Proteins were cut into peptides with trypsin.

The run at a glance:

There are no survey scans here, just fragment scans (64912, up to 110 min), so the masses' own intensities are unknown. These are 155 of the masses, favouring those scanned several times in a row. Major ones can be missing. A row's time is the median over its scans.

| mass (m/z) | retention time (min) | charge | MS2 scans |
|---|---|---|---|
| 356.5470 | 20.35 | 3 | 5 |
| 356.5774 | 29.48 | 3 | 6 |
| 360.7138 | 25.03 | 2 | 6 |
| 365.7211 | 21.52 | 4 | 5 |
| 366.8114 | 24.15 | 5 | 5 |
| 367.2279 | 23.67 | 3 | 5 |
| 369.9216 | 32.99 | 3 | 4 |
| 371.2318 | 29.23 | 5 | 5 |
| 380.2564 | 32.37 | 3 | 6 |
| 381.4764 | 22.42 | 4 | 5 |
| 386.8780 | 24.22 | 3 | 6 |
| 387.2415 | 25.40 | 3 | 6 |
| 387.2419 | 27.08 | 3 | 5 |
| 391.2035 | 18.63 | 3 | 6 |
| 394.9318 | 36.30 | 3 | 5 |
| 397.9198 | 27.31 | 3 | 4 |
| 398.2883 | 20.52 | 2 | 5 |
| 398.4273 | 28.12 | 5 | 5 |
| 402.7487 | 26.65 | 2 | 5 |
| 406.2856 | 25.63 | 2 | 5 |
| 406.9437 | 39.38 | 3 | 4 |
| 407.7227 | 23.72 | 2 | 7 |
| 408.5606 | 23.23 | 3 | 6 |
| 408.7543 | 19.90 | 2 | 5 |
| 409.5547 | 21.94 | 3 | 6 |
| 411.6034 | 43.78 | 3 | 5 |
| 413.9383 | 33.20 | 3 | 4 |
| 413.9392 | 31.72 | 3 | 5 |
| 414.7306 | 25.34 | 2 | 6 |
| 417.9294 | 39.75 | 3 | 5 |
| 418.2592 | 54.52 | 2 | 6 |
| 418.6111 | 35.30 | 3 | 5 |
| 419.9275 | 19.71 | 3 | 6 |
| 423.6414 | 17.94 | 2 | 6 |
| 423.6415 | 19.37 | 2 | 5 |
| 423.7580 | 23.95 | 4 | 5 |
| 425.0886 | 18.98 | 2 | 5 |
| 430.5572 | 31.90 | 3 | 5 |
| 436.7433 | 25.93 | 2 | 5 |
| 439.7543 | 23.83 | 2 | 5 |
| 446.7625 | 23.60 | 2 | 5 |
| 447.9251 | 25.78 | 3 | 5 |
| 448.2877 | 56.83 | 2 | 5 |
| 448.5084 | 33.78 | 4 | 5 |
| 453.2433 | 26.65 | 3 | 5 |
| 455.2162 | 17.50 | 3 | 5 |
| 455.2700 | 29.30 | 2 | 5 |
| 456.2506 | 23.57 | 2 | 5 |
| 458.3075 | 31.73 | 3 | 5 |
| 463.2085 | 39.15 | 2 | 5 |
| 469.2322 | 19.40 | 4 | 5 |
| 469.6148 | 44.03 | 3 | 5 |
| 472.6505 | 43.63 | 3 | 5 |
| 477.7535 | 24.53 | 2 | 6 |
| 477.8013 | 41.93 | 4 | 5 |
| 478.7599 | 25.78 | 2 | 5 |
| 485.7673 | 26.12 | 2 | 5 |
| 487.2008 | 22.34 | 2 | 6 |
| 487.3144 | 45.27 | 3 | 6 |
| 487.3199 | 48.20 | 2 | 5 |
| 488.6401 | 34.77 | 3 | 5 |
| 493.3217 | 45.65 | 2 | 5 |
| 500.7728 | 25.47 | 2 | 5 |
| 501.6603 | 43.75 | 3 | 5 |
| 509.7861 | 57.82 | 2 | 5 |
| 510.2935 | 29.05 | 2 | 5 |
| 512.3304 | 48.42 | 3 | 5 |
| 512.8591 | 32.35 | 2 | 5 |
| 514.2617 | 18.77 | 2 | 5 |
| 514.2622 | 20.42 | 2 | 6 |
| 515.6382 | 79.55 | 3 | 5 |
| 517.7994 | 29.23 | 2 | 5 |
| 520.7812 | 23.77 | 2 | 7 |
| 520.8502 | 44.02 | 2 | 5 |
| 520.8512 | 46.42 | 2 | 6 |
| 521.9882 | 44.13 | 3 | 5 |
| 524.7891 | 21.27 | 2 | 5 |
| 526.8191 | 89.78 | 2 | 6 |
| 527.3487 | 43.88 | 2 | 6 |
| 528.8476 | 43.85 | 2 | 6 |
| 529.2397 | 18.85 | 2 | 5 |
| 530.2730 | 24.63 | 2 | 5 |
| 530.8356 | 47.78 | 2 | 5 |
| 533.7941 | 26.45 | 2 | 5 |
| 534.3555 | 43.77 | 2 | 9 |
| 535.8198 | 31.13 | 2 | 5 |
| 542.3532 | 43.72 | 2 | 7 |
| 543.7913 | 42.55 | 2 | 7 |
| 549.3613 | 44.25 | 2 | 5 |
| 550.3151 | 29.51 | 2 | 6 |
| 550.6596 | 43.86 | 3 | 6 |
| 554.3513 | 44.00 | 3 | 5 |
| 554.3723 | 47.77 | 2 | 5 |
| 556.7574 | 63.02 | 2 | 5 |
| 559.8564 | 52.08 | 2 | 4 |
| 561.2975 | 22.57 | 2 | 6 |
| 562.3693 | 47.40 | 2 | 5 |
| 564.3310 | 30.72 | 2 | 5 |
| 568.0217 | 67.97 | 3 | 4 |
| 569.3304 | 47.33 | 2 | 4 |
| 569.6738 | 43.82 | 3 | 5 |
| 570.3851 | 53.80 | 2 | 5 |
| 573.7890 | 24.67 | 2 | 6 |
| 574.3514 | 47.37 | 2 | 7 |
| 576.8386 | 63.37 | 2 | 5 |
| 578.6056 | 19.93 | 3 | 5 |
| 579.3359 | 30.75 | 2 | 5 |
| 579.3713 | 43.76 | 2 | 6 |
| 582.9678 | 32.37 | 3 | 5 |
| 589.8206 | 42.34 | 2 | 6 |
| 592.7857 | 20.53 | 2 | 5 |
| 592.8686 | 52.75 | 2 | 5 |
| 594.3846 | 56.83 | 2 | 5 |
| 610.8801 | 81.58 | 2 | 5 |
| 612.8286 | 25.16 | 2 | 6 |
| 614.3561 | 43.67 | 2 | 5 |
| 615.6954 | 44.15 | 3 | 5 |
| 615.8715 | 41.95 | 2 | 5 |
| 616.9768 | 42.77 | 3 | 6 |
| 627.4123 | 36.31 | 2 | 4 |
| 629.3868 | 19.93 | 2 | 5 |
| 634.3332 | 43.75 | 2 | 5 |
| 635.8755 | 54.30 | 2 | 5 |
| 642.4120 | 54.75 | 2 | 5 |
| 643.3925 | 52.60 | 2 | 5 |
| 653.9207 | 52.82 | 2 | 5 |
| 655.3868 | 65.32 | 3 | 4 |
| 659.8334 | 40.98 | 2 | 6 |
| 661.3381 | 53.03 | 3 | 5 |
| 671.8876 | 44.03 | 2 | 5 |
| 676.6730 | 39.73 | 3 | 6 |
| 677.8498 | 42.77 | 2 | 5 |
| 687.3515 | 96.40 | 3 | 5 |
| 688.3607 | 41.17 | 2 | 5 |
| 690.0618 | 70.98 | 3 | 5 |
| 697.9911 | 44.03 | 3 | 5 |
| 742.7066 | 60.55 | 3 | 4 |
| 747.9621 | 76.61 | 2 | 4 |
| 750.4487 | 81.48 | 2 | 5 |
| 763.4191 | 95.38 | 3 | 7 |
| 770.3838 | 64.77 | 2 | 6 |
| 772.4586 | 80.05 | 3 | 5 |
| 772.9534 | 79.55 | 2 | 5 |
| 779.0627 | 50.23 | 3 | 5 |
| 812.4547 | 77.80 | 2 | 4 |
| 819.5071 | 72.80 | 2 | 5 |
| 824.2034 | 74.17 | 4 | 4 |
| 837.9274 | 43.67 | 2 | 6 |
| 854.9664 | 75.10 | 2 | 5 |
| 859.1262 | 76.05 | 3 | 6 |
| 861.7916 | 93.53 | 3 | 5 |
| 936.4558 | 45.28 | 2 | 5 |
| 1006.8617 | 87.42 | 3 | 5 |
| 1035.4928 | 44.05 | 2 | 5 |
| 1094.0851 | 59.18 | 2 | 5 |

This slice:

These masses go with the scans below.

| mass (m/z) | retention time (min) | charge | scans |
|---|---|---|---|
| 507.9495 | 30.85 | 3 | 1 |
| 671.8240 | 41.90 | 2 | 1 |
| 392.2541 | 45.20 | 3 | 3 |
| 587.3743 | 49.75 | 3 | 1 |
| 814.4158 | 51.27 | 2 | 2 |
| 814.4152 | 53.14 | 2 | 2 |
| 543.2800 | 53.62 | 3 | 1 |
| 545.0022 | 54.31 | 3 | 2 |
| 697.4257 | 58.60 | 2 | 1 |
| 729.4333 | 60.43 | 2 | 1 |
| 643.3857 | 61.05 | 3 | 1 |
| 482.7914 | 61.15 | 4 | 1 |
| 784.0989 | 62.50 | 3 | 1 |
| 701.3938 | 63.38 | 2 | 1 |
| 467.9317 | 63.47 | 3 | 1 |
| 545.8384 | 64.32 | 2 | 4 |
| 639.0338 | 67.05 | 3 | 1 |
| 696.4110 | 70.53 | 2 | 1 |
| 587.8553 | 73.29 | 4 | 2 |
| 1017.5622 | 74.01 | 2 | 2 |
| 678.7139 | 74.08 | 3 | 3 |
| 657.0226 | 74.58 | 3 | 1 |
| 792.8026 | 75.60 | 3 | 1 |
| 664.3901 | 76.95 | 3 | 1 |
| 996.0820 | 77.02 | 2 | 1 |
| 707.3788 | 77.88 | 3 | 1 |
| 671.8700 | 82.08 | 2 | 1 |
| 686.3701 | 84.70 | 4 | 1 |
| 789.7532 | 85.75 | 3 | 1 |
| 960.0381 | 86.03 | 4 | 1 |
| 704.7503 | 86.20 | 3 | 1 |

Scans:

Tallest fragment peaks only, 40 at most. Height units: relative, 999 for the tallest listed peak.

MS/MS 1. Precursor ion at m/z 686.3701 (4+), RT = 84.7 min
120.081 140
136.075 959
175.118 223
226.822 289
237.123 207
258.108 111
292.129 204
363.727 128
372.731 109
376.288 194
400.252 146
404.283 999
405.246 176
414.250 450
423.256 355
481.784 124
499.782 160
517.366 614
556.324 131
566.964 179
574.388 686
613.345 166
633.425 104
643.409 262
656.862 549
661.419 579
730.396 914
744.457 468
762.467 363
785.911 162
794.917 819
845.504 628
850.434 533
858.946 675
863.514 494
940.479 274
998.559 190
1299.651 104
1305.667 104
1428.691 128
Ion assignments: 120.081 -> Imm-F, 136.075 -> Imm-Y, 175.118 -> y1+, 258.108 -> internal-QE, 292.129 -> internal-YQ, 376.288 -> a1+, 404.283 -> b1+, 499.782 -> y5++, 517.366 -> b2+, 556.324 -> y6++, 574.388 -> b3+, 613.345 -> y7++, 633.425 -> a4+, 643.409 -> b4-H2O+, 656.862 -> y8++, 661.419 -> b4+, 730.396 -> y9++, 744.457 -> b5-H2O+, 762.467 -> b5+, 785.911 -> y10-H2O++, 794.917 -> y10++, 845.504 -> b6-H2O+, 850.434 -> y11-NH3++, 858.946 -> y11++, 863.514 -> b6+, 940.479 -> y12++, 998.559 -> y5+
Interpretation: [+304.2071]-VIGSTTYQEFSNIFEK[+304.2071]DR
Conf.: 0.99

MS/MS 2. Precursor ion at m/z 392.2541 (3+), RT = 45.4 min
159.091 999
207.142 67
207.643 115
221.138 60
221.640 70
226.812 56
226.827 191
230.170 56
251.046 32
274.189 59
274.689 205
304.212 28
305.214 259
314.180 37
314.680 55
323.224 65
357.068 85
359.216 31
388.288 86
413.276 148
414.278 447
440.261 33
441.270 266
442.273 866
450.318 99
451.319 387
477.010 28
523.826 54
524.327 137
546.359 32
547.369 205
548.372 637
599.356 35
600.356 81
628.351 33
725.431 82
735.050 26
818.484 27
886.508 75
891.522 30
Ion assignments: -
Interpretation: no reliable match

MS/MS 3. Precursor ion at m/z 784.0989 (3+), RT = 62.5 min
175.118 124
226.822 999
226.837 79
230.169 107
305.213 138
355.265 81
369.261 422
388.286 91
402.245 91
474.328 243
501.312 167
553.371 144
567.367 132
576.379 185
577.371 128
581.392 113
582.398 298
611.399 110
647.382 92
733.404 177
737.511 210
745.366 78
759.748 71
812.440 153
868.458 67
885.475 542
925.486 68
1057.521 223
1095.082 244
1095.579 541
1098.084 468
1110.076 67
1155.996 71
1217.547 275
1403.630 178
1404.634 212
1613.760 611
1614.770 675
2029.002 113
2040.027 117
Ion assignments: 175.118 -> y1+, 305.213 -> tag ion, 369.261 -> b1++, 402.245 -> y3+, 474.328 -> b3++, 501.312 -> y4+, 567.367 -> b4++, 647.382 -> b5++, 733.404 -> b7++, 737.511 -> b1+, 812.440 -> b9++, 885.475 -> y8+, 925.486 -> b11++, 1057.521 -> y10+, 1217.547 -> y11+, 1403.630 -> y12+, 1404.634 -> y12+ iso1, 1613.760 -> y14+, 1614.770 -> y14+ iso1
Interpretation: [+304.2071]-K[+304.2071]PLWC[+57.0215]GDTGPEVVQR
Conf.: 0.99

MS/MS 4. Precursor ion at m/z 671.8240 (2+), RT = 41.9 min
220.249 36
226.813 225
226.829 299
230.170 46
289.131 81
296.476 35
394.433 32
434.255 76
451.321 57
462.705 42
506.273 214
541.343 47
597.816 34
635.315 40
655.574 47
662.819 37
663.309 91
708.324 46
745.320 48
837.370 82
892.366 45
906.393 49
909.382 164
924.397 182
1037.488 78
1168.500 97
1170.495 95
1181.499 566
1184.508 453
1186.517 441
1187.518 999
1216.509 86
Ion assignments: 289.131 -> y2-NH3+, 434.255 -> b1+, 506.273 -> y4+, 635.315 -> y5+, 662.819 -> parent-H2O++, 663.309 -> parent-NH3++, 708.324 -> b3+, 837.370 -> b4+, 892.366 -> y7-NH3+, 906.393 -> b5-H2O+, 909.382 -> y7+, 924.397 -> b5+, 1037.488 -> b6+
Interpretation: [+304.2071]-ENC[+57.0215]ESLMR
Conf.: 0.99

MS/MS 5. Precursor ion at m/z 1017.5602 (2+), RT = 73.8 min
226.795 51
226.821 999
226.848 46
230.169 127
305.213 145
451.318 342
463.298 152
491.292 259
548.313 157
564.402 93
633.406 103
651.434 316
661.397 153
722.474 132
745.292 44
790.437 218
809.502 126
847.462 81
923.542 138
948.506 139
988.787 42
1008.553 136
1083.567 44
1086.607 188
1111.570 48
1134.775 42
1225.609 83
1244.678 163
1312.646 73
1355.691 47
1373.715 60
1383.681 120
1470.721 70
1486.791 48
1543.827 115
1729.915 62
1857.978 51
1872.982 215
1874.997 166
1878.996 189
Ion assignments: 305.213 -> tag ion, 451.318 -> y1+, 463.298 -> a1+, 491.292 -> b1+, 548.313 -> b2+, 564.402 -> y2+, 633.406 -> a3+, 651.434 -> y3+, 661.397 -> b3+, 722.474 -> y4+, 790.437 -> b4+, 809.502 -> y5+, 847.462 -> b5+, 923.542 -> y6+, 948.506 -> b6+, 1008.553 -> parent-H2O++, 1086.607 -> y7+, 1111.570 -> b7+, 1225.609 -> b8+, 1244.678 -> y9+, 1312.646 -> b9+, 1355.691 -> a10+, 1373.715 -> y10+, 1383.681 -> b10+, 1470.721 -> b11+, 1486.791 -> y11+, 1543.827 -> y12+
Interpretation: [+304.2071]-WGLEGTYNSASLK[+304.2071]
Conf.: 0.99

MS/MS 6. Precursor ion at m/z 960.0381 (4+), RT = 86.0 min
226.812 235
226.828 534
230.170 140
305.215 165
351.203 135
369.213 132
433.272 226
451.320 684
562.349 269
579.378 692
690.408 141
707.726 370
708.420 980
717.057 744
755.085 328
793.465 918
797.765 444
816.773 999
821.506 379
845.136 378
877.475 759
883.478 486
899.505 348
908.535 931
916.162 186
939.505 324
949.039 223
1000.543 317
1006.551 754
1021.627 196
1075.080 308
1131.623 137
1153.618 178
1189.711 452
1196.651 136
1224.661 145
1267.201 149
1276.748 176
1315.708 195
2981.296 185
Ion assignments: 305.215 -> tag ion, 369.213 -> internal-LSPA, 433.272 -> b1+, 451.320 -> y1+, 562.349 -> y2-NH3+, 579.378 -> y2+, 690.408 -> y3-H2O+, 708.420 -> y3+, 717.057 -> b13+++, 793.465 -> b8++, 797.765 -> b15+++, 816.773 -> b16+++, 821.506 -> y4+, 883.478 -> b18+++, 899.505 -> b10++, 908.535 -> y5+, 939.505 -> b20+++, 949.039 -> b11++, 1006.551 -> b12++, 1021.627 -> y6+, 1075.080 -> b13++, 1131.623 -> b14++, 1153.618 -> b7+, 1189.711 -> y8+, 1224.661 -> b16++, 1276.748 -> y9+, 1315.708 -> b18-H2O++
Interpretation: [+304.2071]-QFLSLMEK[+304.2071]PDVDHIEGLSPAISIEQK[+304.2071]
Conf.: 0.99

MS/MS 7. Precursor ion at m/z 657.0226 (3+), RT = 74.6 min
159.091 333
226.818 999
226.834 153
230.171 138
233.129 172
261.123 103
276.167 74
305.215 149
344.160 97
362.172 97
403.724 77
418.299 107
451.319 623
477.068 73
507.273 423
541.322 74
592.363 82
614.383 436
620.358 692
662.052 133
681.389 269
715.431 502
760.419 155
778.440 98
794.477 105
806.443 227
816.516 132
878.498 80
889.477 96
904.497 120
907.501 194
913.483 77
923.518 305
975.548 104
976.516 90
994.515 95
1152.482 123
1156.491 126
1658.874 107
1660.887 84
Ion assignments: 159.091 -> Imm-W, 233.129 -> internal-PY-CO, 261.123 -> internal-PY, 305.215 -> tag ion, 344.160 -> internal-PYT-H2O, 362.172 -> internal-PYT, 451.319 -> y1+, 507.273 -> b2+, 592.363 -> a3+, 614.383 -> y2+, 620.358 -> b3+, 715.431 -> y3+, 778.440 -> a4+, 806.443 -> b4+, 878.498 -> y4+, 889.477 -> b5-H2O+, 975.548 -> y5+, 976.516 -> b6-H2O+, 994.515 -> b6+
Interpretation: [+304.2071]-SDLWTSPYTYK[+304.2071]
Conf.: 0.99

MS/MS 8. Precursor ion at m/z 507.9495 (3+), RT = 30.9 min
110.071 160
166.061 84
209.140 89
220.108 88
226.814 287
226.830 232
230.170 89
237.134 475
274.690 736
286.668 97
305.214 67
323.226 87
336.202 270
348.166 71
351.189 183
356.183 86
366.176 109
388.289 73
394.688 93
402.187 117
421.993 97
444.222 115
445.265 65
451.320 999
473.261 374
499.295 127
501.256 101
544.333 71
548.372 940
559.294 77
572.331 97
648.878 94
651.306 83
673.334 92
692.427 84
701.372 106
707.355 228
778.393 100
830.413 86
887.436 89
Ion assignments: 110.071 -> Imm-H, 209.140 -> a2+, 237.134 -> b2+, 274.690 -> y2++, 286.668 -> b5++, 305.214 -> tag ion, 336.202 -> b3+, 348.166 -> internal-HVE-H2O, 351.189 -> b6++, 366.176 -> internal-HVE, 444.222 -> b8++, 445.265 -> a4+, 451.320 -> y1+, 473.261 -> b4+, 544.333 -> a5+, 548.372 -> y2+, 572.331 -> b5+, 692.427 -> y4+, 701.372 -> b6+, 830.413 -> b7+, 887.436 -> b8+
Interpretation: VHVHVEEGSPK[+304.2071]
Conf.: 0.99

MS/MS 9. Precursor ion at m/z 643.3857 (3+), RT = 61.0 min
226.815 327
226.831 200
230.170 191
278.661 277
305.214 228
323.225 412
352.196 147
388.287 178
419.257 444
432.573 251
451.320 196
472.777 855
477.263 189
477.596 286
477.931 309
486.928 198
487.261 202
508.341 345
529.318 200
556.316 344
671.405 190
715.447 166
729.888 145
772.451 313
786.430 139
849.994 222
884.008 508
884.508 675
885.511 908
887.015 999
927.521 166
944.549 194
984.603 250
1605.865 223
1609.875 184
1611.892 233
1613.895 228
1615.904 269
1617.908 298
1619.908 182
Ion assignments: 305.214 -> tag ion, 451.320 -> y1+, 472.777 -> b6++, 508.341 -> y2+, 529.318 -> b7++, 671.405 -> y3+, 715.447 -> b4-NH3+, 772.451 -> y4+, 927.521 -> b6-NH3+, 944.549 -> b6+, 984.603 -> y6+
Interpretation: [+304.2071]-TGIRPDLVTYGK[+304.2071]
Conf.: 0.99

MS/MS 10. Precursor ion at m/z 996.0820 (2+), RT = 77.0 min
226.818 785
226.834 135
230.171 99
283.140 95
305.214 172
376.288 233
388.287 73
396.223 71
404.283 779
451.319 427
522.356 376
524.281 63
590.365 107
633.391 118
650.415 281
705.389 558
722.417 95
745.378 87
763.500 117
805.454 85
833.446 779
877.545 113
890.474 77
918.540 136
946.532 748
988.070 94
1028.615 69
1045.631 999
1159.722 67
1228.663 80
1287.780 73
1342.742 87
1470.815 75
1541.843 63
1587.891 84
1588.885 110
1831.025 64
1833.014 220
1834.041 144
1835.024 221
Ion assignments: 283.140 -> internal-PAN, 305.214 -> tag ion, 376.288 -> a1+, 396.223 -> internal-IPAN, 404.283 -> b1+, 451.319 -> y1+, 522.356 -> y2+, 524.281 -> internal-PANIQ, 590.365 -> b2+, 633.391 -> y3-NH3+, 650.415 -> y3+, 705.389 -> b3+, 763.500 -> y4+, 805.454 -> a4+, 833.446 -> b4+, 877.545 -> y5+, 918.540 -> a5+, 946.532 -> b5+, 1045.631 -> y7+, 1228.663 -> b8+, 1587.891 -> y11+, 1588.885 -> y11+ iso1
Interpretation: [+304.2071]-VWDQIPANIQAK[+304.2071]
Conf.: 0.99

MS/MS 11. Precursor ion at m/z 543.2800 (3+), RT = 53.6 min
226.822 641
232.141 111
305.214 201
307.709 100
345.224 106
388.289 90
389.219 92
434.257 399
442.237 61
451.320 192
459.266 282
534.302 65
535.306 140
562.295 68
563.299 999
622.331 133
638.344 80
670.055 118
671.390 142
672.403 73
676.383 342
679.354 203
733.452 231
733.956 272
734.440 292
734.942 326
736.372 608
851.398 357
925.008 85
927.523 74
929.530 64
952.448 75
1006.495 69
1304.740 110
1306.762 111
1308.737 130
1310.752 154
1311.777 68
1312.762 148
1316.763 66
Ion assignments: 232.141 -> y2+, 305.214 -> tag ion, 345.224 -> y3+, 434.257 -> b1+, 442.237 -> y4-NH3+, 459.266 -> y4+, 535.306 -> a2+, 563.299 -> b2+, 622.331 -> y5+, 676.383 -> b3+, 679.354 -> y6+, 736.372 -> y7+, 851.398 -> y8+, 952.448 -> y9+, 1006.495 -> b7+
Interpretation: [+304.2071]-EELTN[+0.9840]GGYNIGR
Conf.: 0.99

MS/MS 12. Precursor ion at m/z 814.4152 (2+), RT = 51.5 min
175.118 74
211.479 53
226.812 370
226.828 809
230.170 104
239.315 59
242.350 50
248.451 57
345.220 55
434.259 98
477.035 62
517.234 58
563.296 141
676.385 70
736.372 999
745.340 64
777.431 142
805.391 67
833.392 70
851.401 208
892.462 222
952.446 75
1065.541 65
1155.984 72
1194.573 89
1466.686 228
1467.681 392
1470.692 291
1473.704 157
Same neutral mass as scan 11, at another charge, but 2 min earlier. The peaks in common include scan 11's b1+, b2+, b3+, y3+, y7+, y8+ and y9+.
Ion assignments: 175.118 -> y1+, 345.220 -> y3+, 434.259 -> b1+, 563.296 -> b2+, 676.385 -> b3+, 736.372 -> y7+, 777.431 -> b4+, 851.401 -> y8+, 892.462 -> b5+, 952.446 -> y9+, 1065.541 -> y10+, 1194.573 -> y11+
Interpretation: [+304.2071]-EELTN[+0.9840]GGYNIGR
Conf.: 0.99

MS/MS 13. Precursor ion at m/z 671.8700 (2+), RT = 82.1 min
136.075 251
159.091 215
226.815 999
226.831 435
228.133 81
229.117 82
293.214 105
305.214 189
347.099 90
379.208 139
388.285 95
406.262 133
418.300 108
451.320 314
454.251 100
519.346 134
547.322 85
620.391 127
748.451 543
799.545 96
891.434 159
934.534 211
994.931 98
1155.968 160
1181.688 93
Ion assignments: 136.075 -> Imm-Y, 159.091 -> Imm-W, 228.133 -> y2-H2O+, 229.117 -> y2-NH3+, 305.214 -> tag ion, 406.262 -> b1+, 519.346 -> b2+, 620.391 -> b3+, 748.451 -> b4+, 934.534 -> b5+
Interpretation: [+304.2071]-TLTQWYQV
Conf.: 0.95

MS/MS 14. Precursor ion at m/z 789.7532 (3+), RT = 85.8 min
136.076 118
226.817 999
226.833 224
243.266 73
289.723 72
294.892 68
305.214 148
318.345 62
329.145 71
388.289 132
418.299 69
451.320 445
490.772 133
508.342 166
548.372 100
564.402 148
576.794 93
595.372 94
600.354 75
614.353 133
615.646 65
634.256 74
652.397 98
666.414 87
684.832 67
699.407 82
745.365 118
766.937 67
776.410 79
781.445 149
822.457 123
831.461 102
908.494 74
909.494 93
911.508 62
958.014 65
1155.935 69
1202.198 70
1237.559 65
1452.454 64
Ion assignments: 136.076 -> Imm-Y, 305.214 -> tag ion, 329.145 -> internal-EQA, 451.320 -> y1+, 508.342 -> y2+, 595.372 -> y3+, 652.397 -> b3+, 666.414 -> y4+, 781.445 -> b4+, 909.494 -> b5+
Interpretation: [+304.2071]-FSLEQAGDAYALMASGK[+304.2071]
Conf.: 0.90

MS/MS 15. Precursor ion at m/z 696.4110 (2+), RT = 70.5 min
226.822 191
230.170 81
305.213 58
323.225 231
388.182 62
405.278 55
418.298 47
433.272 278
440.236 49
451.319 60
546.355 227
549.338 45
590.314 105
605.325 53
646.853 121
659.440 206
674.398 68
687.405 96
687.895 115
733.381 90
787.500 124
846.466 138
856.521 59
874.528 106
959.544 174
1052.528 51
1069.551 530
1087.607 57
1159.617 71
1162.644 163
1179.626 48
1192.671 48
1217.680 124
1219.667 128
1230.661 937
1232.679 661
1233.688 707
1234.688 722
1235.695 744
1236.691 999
Ion assignments: 305.213 -> tag ion, 388.182 -> y3-NH3+, 405.278 -> a1+, 433.272 -> b1+, 546.355 -> b2+, 605.325 -> y5+, 659.440 -> b3+, 687.405 -> parent-H2O++, 687.895 -> parent-NH3++, 733.381 -> y6+, 787.500 -> b4+, 846.466 -> y7+, 856.521 -> b5-H2O+, 874.528 -> b5+, 959.544 -> y8+
Interpretation: [+304.2071]-QLLQSLTER
Conf.: 0.99

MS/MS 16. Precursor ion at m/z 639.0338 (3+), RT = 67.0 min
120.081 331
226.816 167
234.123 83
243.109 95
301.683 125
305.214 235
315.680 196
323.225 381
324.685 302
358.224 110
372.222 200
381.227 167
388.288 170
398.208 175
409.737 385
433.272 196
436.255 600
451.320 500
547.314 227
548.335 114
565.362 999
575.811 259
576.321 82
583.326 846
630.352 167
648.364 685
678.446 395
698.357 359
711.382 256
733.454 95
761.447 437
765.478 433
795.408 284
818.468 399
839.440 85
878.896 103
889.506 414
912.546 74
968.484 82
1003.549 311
Ion assignments: 120.081 -> Imm-F, 243.109 -> internal-GAN, 305.214 -> tag ion, 433.272 -> b1+, 451.320 -> y1+, 547.314 -> b2+, 548.335 -> y2-NH3+, 565.362 -> y2+, 630.352 -> b3-H2O+, 648.364 -> b3+, 678.446 -> y3+, 733.454 -> a4+, 761.447 -> b4+, 765.478 -> y4+, 818.468 -> b5+, 889.506 -> b6+, 912.546 -> y5+, 1003.549 -> b7+
Interpretation: [+304.2071]-QNTLGANFSLNK[+304.2071]
Conf.: 0.99

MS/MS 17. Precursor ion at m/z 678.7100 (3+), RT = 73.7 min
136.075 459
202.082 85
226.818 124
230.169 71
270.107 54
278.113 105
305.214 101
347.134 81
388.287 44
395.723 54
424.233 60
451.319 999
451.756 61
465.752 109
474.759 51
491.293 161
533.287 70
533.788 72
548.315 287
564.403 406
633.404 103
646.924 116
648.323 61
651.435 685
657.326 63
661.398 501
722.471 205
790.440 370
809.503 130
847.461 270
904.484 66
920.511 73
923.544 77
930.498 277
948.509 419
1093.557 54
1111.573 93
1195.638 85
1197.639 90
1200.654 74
The same neutral mass as scan 5, in a different charge state and at about the same time. Recurring here: scan 5's b6+, b7+, y1+, y2+, y3+, y4+, y5+ and y6+.
Ion assignments: 136.075 -> Imm-Y, 202.082 -> internal-NS, 278.113 -> internal-YN, 305.214 -> tag ion, 451.319 -> y1+, 491.293 -> b1+, 548.315 -> b2+, 564.403 -> y2+, 633.404 -> a3+, 651.435 -> y3+, 661.398 -> b3+, 722.471 -> y4+, 790.440 -> b4+, 809.503 -> y5+, 847.461 -> b5+, 920.511 -> a6+, 923.544 -> y6+, 930.498 -> b6-H2O+, 948.509 -> b6+, 1093.557 -> b7-H2O+, 1111.573 -> b7+
Interpretation: [+304.2071]-WGLEGTYNSASLK[+304.2071]
Conf.: 0.99

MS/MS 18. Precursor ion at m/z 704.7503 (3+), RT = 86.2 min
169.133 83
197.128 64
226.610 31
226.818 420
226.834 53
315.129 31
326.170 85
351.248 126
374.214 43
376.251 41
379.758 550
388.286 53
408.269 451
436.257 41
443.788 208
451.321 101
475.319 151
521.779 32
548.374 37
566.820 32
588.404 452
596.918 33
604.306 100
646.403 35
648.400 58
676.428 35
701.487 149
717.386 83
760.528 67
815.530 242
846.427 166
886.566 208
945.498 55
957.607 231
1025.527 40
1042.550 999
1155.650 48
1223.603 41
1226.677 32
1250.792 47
Ion assignments: 169.133 -> internal-PV-CO, 197.128 -> internal-PV, 326.170 -> internal-PVE, 374.214 -> y3+, 376.251 -> b1+, 475.319 -> b2+, 521.779 -> y9++, 588.404 -> b3+, 604.306 -> y5+, 701.487 -> b4+, 717.386 -> y6+, 815.530 -> b6+, 846.427 -> y7+, 886.566 -> b7+, 945.498 -> y8+, 957.607 -> b8+, 1025.527 -> y9-NH3+, 1042.550 -> y9+, 1226.677 -> y11+
Interpretation: [+304.2071]-AVLLGGAAIPVELTEQAR
Conf.: 0.99

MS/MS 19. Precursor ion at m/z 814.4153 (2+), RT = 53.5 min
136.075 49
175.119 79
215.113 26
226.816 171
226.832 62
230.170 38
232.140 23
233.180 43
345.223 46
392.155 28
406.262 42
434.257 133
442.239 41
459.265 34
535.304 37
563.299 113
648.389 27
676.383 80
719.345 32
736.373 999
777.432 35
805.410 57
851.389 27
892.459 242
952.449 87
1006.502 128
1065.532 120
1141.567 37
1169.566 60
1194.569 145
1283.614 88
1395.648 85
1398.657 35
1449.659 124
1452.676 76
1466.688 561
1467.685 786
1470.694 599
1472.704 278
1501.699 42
Same precursor as scan 12, but 2 min later. Recurring here: that scan's b5+, y1+, y3+, y7+, y8+, y9+, y10+ and y11+.
Ion assignments: 136.075 -> Imm-Y, 175.119 -> y1+, 215.113 -> y2-NH3+, 232.140 -> y2+, 345.223 -> y3+, 392.155 -> internal-GGYN, 406.262 -> a1+, 434.257 -> b1+, 442.239 -> y4-NH3+, 459.265 -> y4+, 535.304 -> a2+, 563.299 -> b2+, 648.389 -> a3+, 676.383 -> b3+, 719.345 -> y7-NH3+, 736.373 -> y7+, 777.432 -> b4+, 805.410 -> parent-H2O++, 851.389 -> y8+, 892.459 -> b5+, 952.449 -> y9+, 1006.502 -> b7+, 1065.532 -> y10+, 1141.567 -> a8+, 1169.566 -> b8+, 1194.569 -> y11+, 1283.614 -> b9+
Interpretation: [+304.2071]-EELTN[+0.9840]GGYNIGR
Conf.: 0.99

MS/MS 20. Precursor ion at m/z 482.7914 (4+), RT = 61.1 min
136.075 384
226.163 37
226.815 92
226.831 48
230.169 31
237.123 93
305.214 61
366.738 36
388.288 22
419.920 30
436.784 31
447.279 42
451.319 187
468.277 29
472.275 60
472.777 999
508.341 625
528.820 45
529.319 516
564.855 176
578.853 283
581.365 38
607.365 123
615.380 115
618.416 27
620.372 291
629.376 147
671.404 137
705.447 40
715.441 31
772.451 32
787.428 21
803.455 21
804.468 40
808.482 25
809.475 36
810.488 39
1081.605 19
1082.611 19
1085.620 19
Same neutral mass as scan 9, at another charge and at about the same time. Recurring here: scan 9's b6++, b7++, y1+, y2+, y3+ and y4+.
Ion assignments: 136.075 -> Imm-Y, 226.163 -> y1++, 305.214 -> tag ion, 366.738 -> b4++, 451.319 -> y1+, 472.777 -> b6++, 508.341 -> y2+, 529.319 -> b7++, 578.853 -> b8++, 620.372 -> b9-H2O++, 629.376 -> b9++, 671.404 -> y3+, 715.441 -> b4-NH3+, 772.451 -> y4+, 1082.611 -> y7-NH3+
Interpretation: [+304.2071]-TGIRPDLVTYGK[+304.2071]
Conf.: 0.99

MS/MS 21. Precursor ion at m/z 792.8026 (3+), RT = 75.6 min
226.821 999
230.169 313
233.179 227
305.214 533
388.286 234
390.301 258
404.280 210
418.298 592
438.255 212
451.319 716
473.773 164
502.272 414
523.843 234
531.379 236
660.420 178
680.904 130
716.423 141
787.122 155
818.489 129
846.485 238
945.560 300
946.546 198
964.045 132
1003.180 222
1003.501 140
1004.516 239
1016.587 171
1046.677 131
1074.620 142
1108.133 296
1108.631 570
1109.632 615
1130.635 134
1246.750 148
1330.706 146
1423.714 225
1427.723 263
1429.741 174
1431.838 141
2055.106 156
Ion assignments: 305.214 -> tag ion, 390.301 -> a1+, 418.298 -> b1+, 451.319 -> y1+, 523.843 -> y3++, 531.379 -> b2+, 660.420 -> b3+, 680.904 -> y6++, 716.423 -> y7++, 787.122 -> parent-NH3+++, 818.489 -> a5+, 846.485 -> b5+, 945.560 -> b6+, 1016.587 -> b7+, 1046.677 -> y3+, 1130.635 -> b8+, 1246.750 -> y5+, 1330.706 -> b10+, 1431.838 -> y7+
Interpretation: [+304.2071]-LIES[+27.9949]AVANAEYK[+304.2071]K[+304.2071]
Conf.: 0.85
Runners-up: something unlisted, probability 0.15

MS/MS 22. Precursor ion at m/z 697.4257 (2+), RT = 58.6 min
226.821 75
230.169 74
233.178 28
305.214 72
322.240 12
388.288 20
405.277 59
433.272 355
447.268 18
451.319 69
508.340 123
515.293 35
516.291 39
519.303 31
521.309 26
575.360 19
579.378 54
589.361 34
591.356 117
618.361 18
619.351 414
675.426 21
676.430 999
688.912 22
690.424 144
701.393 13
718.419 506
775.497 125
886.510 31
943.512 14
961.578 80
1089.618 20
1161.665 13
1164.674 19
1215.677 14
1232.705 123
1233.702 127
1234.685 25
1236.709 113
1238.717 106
Ion assignments: 305.214 -> tag ion, 405.277 -> a1+, 433.272 -> b1+, 451.319 -> y1+, 508.340 -> y2+, 579.378 -> y3+, 591.356 -> a2+, 619.351 -> b2+, 676.430 -> y4+, 688.912 -> parent-NH3++, 690.424 -> a3+, 701.393 -> b3-NH3+, 718.419 -> b3+, 775.497 -> y5+, 886.510 -> b5+, 961.578 -> y6+
Interpretation: [+304.2071]-QWVPAGK[+304.2071]
Conf.: 0.99

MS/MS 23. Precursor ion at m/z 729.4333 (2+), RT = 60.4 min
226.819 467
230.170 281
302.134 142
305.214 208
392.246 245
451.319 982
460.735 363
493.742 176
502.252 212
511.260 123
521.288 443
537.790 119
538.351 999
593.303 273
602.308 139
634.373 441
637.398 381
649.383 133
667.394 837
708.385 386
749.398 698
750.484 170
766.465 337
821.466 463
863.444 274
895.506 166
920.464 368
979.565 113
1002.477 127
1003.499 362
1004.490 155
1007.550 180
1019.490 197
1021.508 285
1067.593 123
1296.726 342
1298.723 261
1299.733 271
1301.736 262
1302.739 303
Ion assignments: 305.214 -> tag ion, 392.246 -> b1+, 451.319 -> y1+, 637.398 -> y2+, 708.385 -> b4+, 750.484 -> y3+, 821.466 -> b5+, 1007.550 -> b6+
Interpretation: [+304.2071]-SSTQLWK[+304.2071]
Conf.: 0.98
Probable co-eluting peptide: [+304.2071]-SELDNGTVTAEVESK[+304.2071] (3+, m/z 729.72): 521.288 -> b2+, 538.351 -> y2+, 634.373 -> b3+, 667.394 -> y3+, 749.398 -> b4+, 766.465 -> y4+, 863.444 -> b5+, 895.506 -> y5+, 920.464 -> b6+, 1021.508 -> b7+, 1067.593 -> y7+

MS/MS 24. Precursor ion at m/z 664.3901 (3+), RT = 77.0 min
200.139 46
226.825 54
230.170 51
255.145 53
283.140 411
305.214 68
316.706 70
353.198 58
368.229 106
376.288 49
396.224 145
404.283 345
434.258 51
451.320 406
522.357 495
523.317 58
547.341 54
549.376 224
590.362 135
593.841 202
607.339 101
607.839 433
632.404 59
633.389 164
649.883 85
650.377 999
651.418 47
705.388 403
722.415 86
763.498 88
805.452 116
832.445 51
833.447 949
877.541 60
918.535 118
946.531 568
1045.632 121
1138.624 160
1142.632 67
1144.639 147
Same neutral mass as scan 10, at another charge and at about the same time. Recurring here: that scan's b3+, b4+, b5+, y1+, y2+, y4+, y5+ and y7+.
Ion assignments: 283.140 -> internal-PAN, 305.214 -> tag ion, 376.288 -> a1+, 396.224 -> internal-IPAN, 404.283 -> b1+, 451.320 -> y1+, 522.357 -> y2+, 523.317 -> y7++, 590.362 -> b2+, 632.404 -> y3-H2O+, 633.389 -> y3-NH3+, 705.388 -> b3+, 763.498 -> y4+, 805.452 -> a4+, 833.447 -> b4+, 877.541 -> y5+, 918.535 -> a5+, 946.531 -> b5+, 1045.632 -> y7+
Interpretation: [+304.2071]-VWDQIPANIQAK[+304.2071]
Conf.: 0.99

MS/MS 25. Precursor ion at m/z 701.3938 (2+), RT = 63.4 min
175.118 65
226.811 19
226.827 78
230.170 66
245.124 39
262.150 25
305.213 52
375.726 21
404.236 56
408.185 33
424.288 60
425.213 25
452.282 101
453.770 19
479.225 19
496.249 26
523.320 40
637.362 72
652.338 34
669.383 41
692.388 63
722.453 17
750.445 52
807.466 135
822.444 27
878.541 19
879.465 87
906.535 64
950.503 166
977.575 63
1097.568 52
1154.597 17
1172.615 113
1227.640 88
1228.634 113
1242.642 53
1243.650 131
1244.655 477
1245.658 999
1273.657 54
Ion assignments: 175.118 -> y1+, 245.124 -> y2-NH3+, 262.150 -> y2+, 305.213 -> tag ion, 408.185 -> y3-NH3+, 424.288 -> a1+, 425.213 -> y3+, 452.282 -> b1+, 479.225 -> y4-NH3+, 496.249 -> y4+, 523.320 -> b2+, 637.362 -> b4+, 652.338 -> y6+, 692.388 -> parent-H2O++, 722.453 -> a5+, 750.445 -> b5+, 807.466 -> b6+, 822.444 -> y8+, 878.541 -> a7+, 879.465 -> y9+, 906.535 -> b7+, 950.503 -> y10+, 977.575 -> b8+
Interpretation: [+304.2071]-FAGGIGVAYSR
Conf.: 0.99

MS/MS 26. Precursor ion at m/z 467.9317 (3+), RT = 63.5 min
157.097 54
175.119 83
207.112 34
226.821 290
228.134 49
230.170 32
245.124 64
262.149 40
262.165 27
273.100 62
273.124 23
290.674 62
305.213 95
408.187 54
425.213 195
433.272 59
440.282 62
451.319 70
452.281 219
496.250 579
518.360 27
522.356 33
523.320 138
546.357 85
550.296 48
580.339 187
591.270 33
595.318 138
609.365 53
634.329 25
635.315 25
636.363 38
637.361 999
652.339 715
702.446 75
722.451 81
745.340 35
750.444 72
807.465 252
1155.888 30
Same neutral mass as scan 25, in a different charge state and at about the same time. Shared peaks include that scan's b4+, b5+, b6+, y1+, y2+, y3+, y4+ and y6+.
Ion assignments: 157.097 -> internal-GV, 175.119 -> y1+, 228.134 -> internal-GGI, 245.124 -> y2-NH3+, 262.149 -> y2+, 305.213 -> tag ion, 408.187 -> y3-NH3+, 425.213 -> y3+, 452.281 -> b1+, 496.250 -> y4+, 523.320 -> b2+, 580.339 -> b3+, 595.318 -> y5+, 609.365 -> a4+, 634.329 -> y6-H2O+, 635.315 -> y6-NH3+, 637.361 -> b4+, 652.339 -> y6+, 722.451 -> a5+, 750.444 -> b5+, 807.465 -> b6+
Interpretation: [+304.2071]-FAGGIGVAYSR
Conf.: 0.99

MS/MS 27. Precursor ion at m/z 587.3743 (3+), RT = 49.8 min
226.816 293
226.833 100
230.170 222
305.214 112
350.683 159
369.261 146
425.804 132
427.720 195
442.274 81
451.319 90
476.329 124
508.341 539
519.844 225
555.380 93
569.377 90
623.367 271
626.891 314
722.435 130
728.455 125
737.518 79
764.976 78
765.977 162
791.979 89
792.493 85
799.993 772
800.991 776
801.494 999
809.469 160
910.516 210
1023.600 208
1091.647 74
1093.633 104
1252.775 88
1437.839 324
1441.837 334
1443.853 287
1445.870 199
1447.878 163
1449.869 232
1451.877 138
Ion assignments: 305.214 -> tag ion, 369.261 -> b1++, 425.804 -> b2++, 451.319 -> y1+, 476.329 -> b3++, 508.341 -> y2+, 519.844 -> b4++, 569.377 -> b5++, 623.367 -> y3+, 626.891 -> b6++, 722.435 -> y4+, 737.518 -> b1+, 809.469 -> y5+, 910.516 -> y6+, 1023.600 -> y7+, 1252.775 -> b6+
Interpretation: [+304.2071]-K[+304.2071]ITSVDGK[+304.2071]
Conf.: 0.99

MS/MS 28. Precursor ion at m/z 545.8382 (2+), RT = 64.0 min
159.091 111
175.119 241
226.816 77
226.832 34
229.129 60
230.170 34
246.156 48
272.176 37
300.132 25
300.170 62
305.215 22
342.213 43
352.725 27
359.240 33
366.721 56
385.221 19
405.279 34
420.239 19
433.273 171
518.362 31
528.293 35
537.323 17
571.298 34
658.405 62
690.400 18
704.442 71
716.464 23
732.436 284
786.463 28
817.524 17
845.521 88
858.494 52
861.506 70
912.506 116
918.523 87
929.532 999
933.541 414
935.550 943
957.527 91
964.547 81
Ion assignments: 159.091 -> Imm-W, 175.119 -> y1+, 229.129 -> y2-NH3+, 246.156 -> y2+, 305.215 -> tag ion, 342.213 -> y3-NH3+, 359.240 -> y3+, 405.279 -> a2+, 433.273 -> b2+, 537.323 -> parent-NH3++, 658.405 -> y5+, 704.442 -> a4+, 732.436 -> b4+, 817.524 -> a5+, 845.521 -> b5+
Interpretation: [+304.2071]-AGWLLAR
Conf.: 0.90

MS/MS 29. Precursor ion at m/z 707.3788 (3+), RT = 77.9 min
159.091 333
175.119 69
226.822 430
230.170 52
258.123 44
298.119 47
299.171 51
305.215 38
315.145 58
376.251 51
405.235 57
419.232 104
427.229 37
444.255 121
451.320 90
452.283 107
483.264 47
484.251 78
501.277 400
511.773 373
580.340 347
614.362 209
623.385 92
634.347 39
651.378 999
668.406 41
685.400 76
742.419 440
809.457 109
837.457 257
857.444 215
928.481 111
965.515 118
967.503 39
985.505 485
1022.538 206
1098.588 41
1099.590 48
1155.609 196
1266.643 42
Ion assignments: 159.091 -> Imm-W, 175.119 -> y1+, 258.123 -> internal-AW, 299.171 -> y6-NH3++, 305.215 -> tag ion, 315.145 -> internal-WQ, 427.229 -> y4-NH3+, 444.255 -> y4+, 452.283 -> b1+, 483.264 -> y5-H2O+, 484.251 -> y5-NH3+, 501.277 -> y5+, 580.340 -> b2+, 614.362 -> y6+, 623.385 -> a3+, 634.347 -> b3-NH3+, 651.378 -> b3+, 685.400 -> y7+, 742.419 -> y8+, 809.457 -> a4+, 837.457 -> b4+, 857.444 -> y9+, 928.481 -> y10+, 965.515 -> b5+, 985.505 -> y11+, 1022.538 -> b6+, 1098.588 -> y12+, 1099.590 -> y12+ iso1, 1155.609 -> y13+, 1266.643 -> y14-NH3+
Interpretation: [+304.2071]-FQAWQGLGADGAIGPATR
Conf.: 0.99

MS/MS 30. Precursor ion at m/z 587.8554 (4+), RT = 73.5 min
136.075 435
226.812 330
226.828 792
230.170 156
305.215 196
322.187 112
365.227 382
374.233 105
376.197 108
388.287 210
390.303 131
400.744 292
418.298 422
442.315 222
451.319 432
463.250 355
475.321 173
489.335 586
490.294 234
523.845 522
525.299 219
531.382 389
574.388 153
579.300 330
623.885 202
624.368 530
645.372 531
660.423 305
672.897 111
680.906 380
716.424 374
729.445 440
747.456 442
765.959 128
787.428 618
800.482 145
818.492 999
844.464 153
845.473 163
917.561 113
Against scan 21, the neutral mass is about 27.99 Da lighter. Shared peaks include scan 21's b1+, b2+, b3+, y1+, y3++, y6++ and y7++. Moved by the same mass: scan 21's b5+ to 818.492, b6+ to 917.561.
Ion assignments: 136.075 -> Imm-Y, 305.215 -> tag ion, 390.303 -> a1+, 418.298 -> b1+, 442.315 -> y2++, 451.319 -> y1+, 523.845 -> y3++, 531.382 -> b2+, 623.885 -> y5++, 660.423 -> b3+, 680.906 -> y6++, 716.424 -> y7++, 729.445 -> b4-H2O+, 747.456 -> b4+, 765.959 -> y8++, 800.482 -> b5-H2O+, 818.492 -> b5+, 917.561 -> b6+
Interpretation: [+304.2071]-LIESAVANAEYK[+304.2071]K[+304.2071]
Conf.: 0.99

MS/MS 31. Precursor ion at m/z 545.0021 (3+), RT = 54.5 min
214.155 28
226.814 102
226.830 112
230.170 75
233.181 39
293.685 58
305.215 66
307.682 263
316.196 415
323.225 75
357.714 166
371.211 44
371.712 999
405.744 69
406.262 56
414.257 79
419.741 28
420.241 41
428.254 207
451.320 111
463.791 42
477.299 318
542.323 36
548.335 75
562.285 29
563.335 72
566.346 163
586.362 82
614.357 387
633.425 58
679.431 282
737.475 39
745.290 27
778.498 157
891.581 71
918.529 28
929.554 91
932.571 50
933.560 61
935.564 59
Ion assignments: 305.215 -> tag ion, 307.682 -> b3++, 371.712 -> b4++, 406.262 -> b1+, 419.741 -> b5-NH3++, 428.254 -> b5++, 451.320 -> y1+, 477.299 -> b2+, 548.335 -> y2-H2O+, 566.346 -> y2+, 586.362 -> a3+, 614.357 -> b3+, 679.431 -> y3+, 778.498 -> y4+, 891.581 -> y5+
Interpretation: [+304.2071]-TAHQLVLS[+27.9949]K[+304.2071]
Conf.: 0.90

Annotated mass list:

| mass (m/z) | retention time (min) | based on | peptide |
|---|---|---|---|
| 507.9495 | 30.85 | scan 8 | VHVHVEEGSPK[+304.2071] |
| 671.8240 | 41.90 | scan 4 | [+304.2071]-ENC[+57.0215]ESLMR |
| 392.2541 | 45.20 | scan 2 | unassigned |
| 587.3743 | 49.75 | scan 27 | [+304.2071]-K[+304.2071]ITSVDGK[+304.2071] |
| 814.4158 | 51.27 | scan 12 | [+304.2071]-EELTN[+0.9840]GGYNIGR |
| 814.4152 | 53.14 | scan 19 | [+304.2071]-EELTN[+0.9840]GGYNIGR |
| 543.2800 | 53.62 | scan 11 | [+304.2071]-EELTN[+0.9840]GGYNIGR |
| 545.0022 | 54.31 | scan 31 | [+304.2071]-TAHQLVLS[+27.9949]K[+304.2071] |
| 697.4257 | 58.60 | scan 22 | [+304.2071]-QWVPAGK[+304.2071] |
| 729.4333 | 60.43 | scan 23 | [+304.2071]-SSTQLWK[+304.2071] |
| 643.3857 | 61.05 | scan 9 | [+304.2071]-TGIRPDLVTYGK[+304.2071] |
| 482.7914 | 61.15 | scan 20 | [+304.2071]-TGIRPDLVTYGK[+304.2071] |
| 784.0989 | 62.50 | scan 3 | [+304.2071]-K[+304.2071]PLWC[+57.0215]GDTGPEVVQR |
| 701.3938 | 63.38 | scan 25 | [+304.2071]-FAGGIGVAYSR |
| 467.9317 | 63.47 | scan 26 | [+304.2071]-FAGGIGVAYSR |
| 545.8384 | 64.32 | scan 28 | [+304.2071]-AGWLLAR |
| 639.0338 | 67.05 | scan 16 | [+304.2071]-QNTLGANFSLNK[+304.2071] |
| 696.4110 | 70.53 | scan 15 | [+304.2071]-QLLQSLTER |
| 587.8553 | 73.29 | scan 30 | [+304.2071]-LIESAVANAEYK[+304.2071]K[+304.2071] |
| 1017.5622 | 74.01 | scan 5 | [+304.2071]-WGLEGTYNSASLK[+304.2071] |
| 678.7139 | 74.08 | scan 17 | [+304.2071]-WGLEGTYNSASLK[+304.2071] |
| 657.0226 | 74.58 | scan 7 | [+304.2071]-SDLWTSPYTYK[+304.2071] |
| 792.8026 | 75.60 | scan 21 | [+304.2071]-LIES[+27.9949]AVANAEYK[+304.2071]K[+304.2071] |
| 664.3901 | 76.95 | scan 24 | [+304.2071]-VWDQIPANIQAK[+304.2071] |
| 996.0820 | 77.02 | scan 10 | [+304.2071]-VWDQIPANIQAK[+304.2071] |
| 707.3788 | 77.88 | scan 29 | [+304.2071]-FQAWQGLGADGAIGPATR |
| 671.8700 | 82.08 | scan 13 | [+304.2071]-TLTQWYQV |
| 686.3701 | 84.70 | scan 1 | [+304.2071]-VIGSTTYQEFSNIFEK[+304.2071]DR |
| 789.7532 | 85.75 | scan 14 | [+304.2071]-FSLEQAGDAYALMASGK[+304.2071] |
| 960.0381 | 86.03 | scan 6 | [+304.2071]-QFLSLMEK[+304.2071]PDVDHIEGLSPAISIEQK[+304.2071] |
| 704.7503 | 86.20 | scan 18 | [+304.2071]-AVLLGGAAIPVELTEQAR |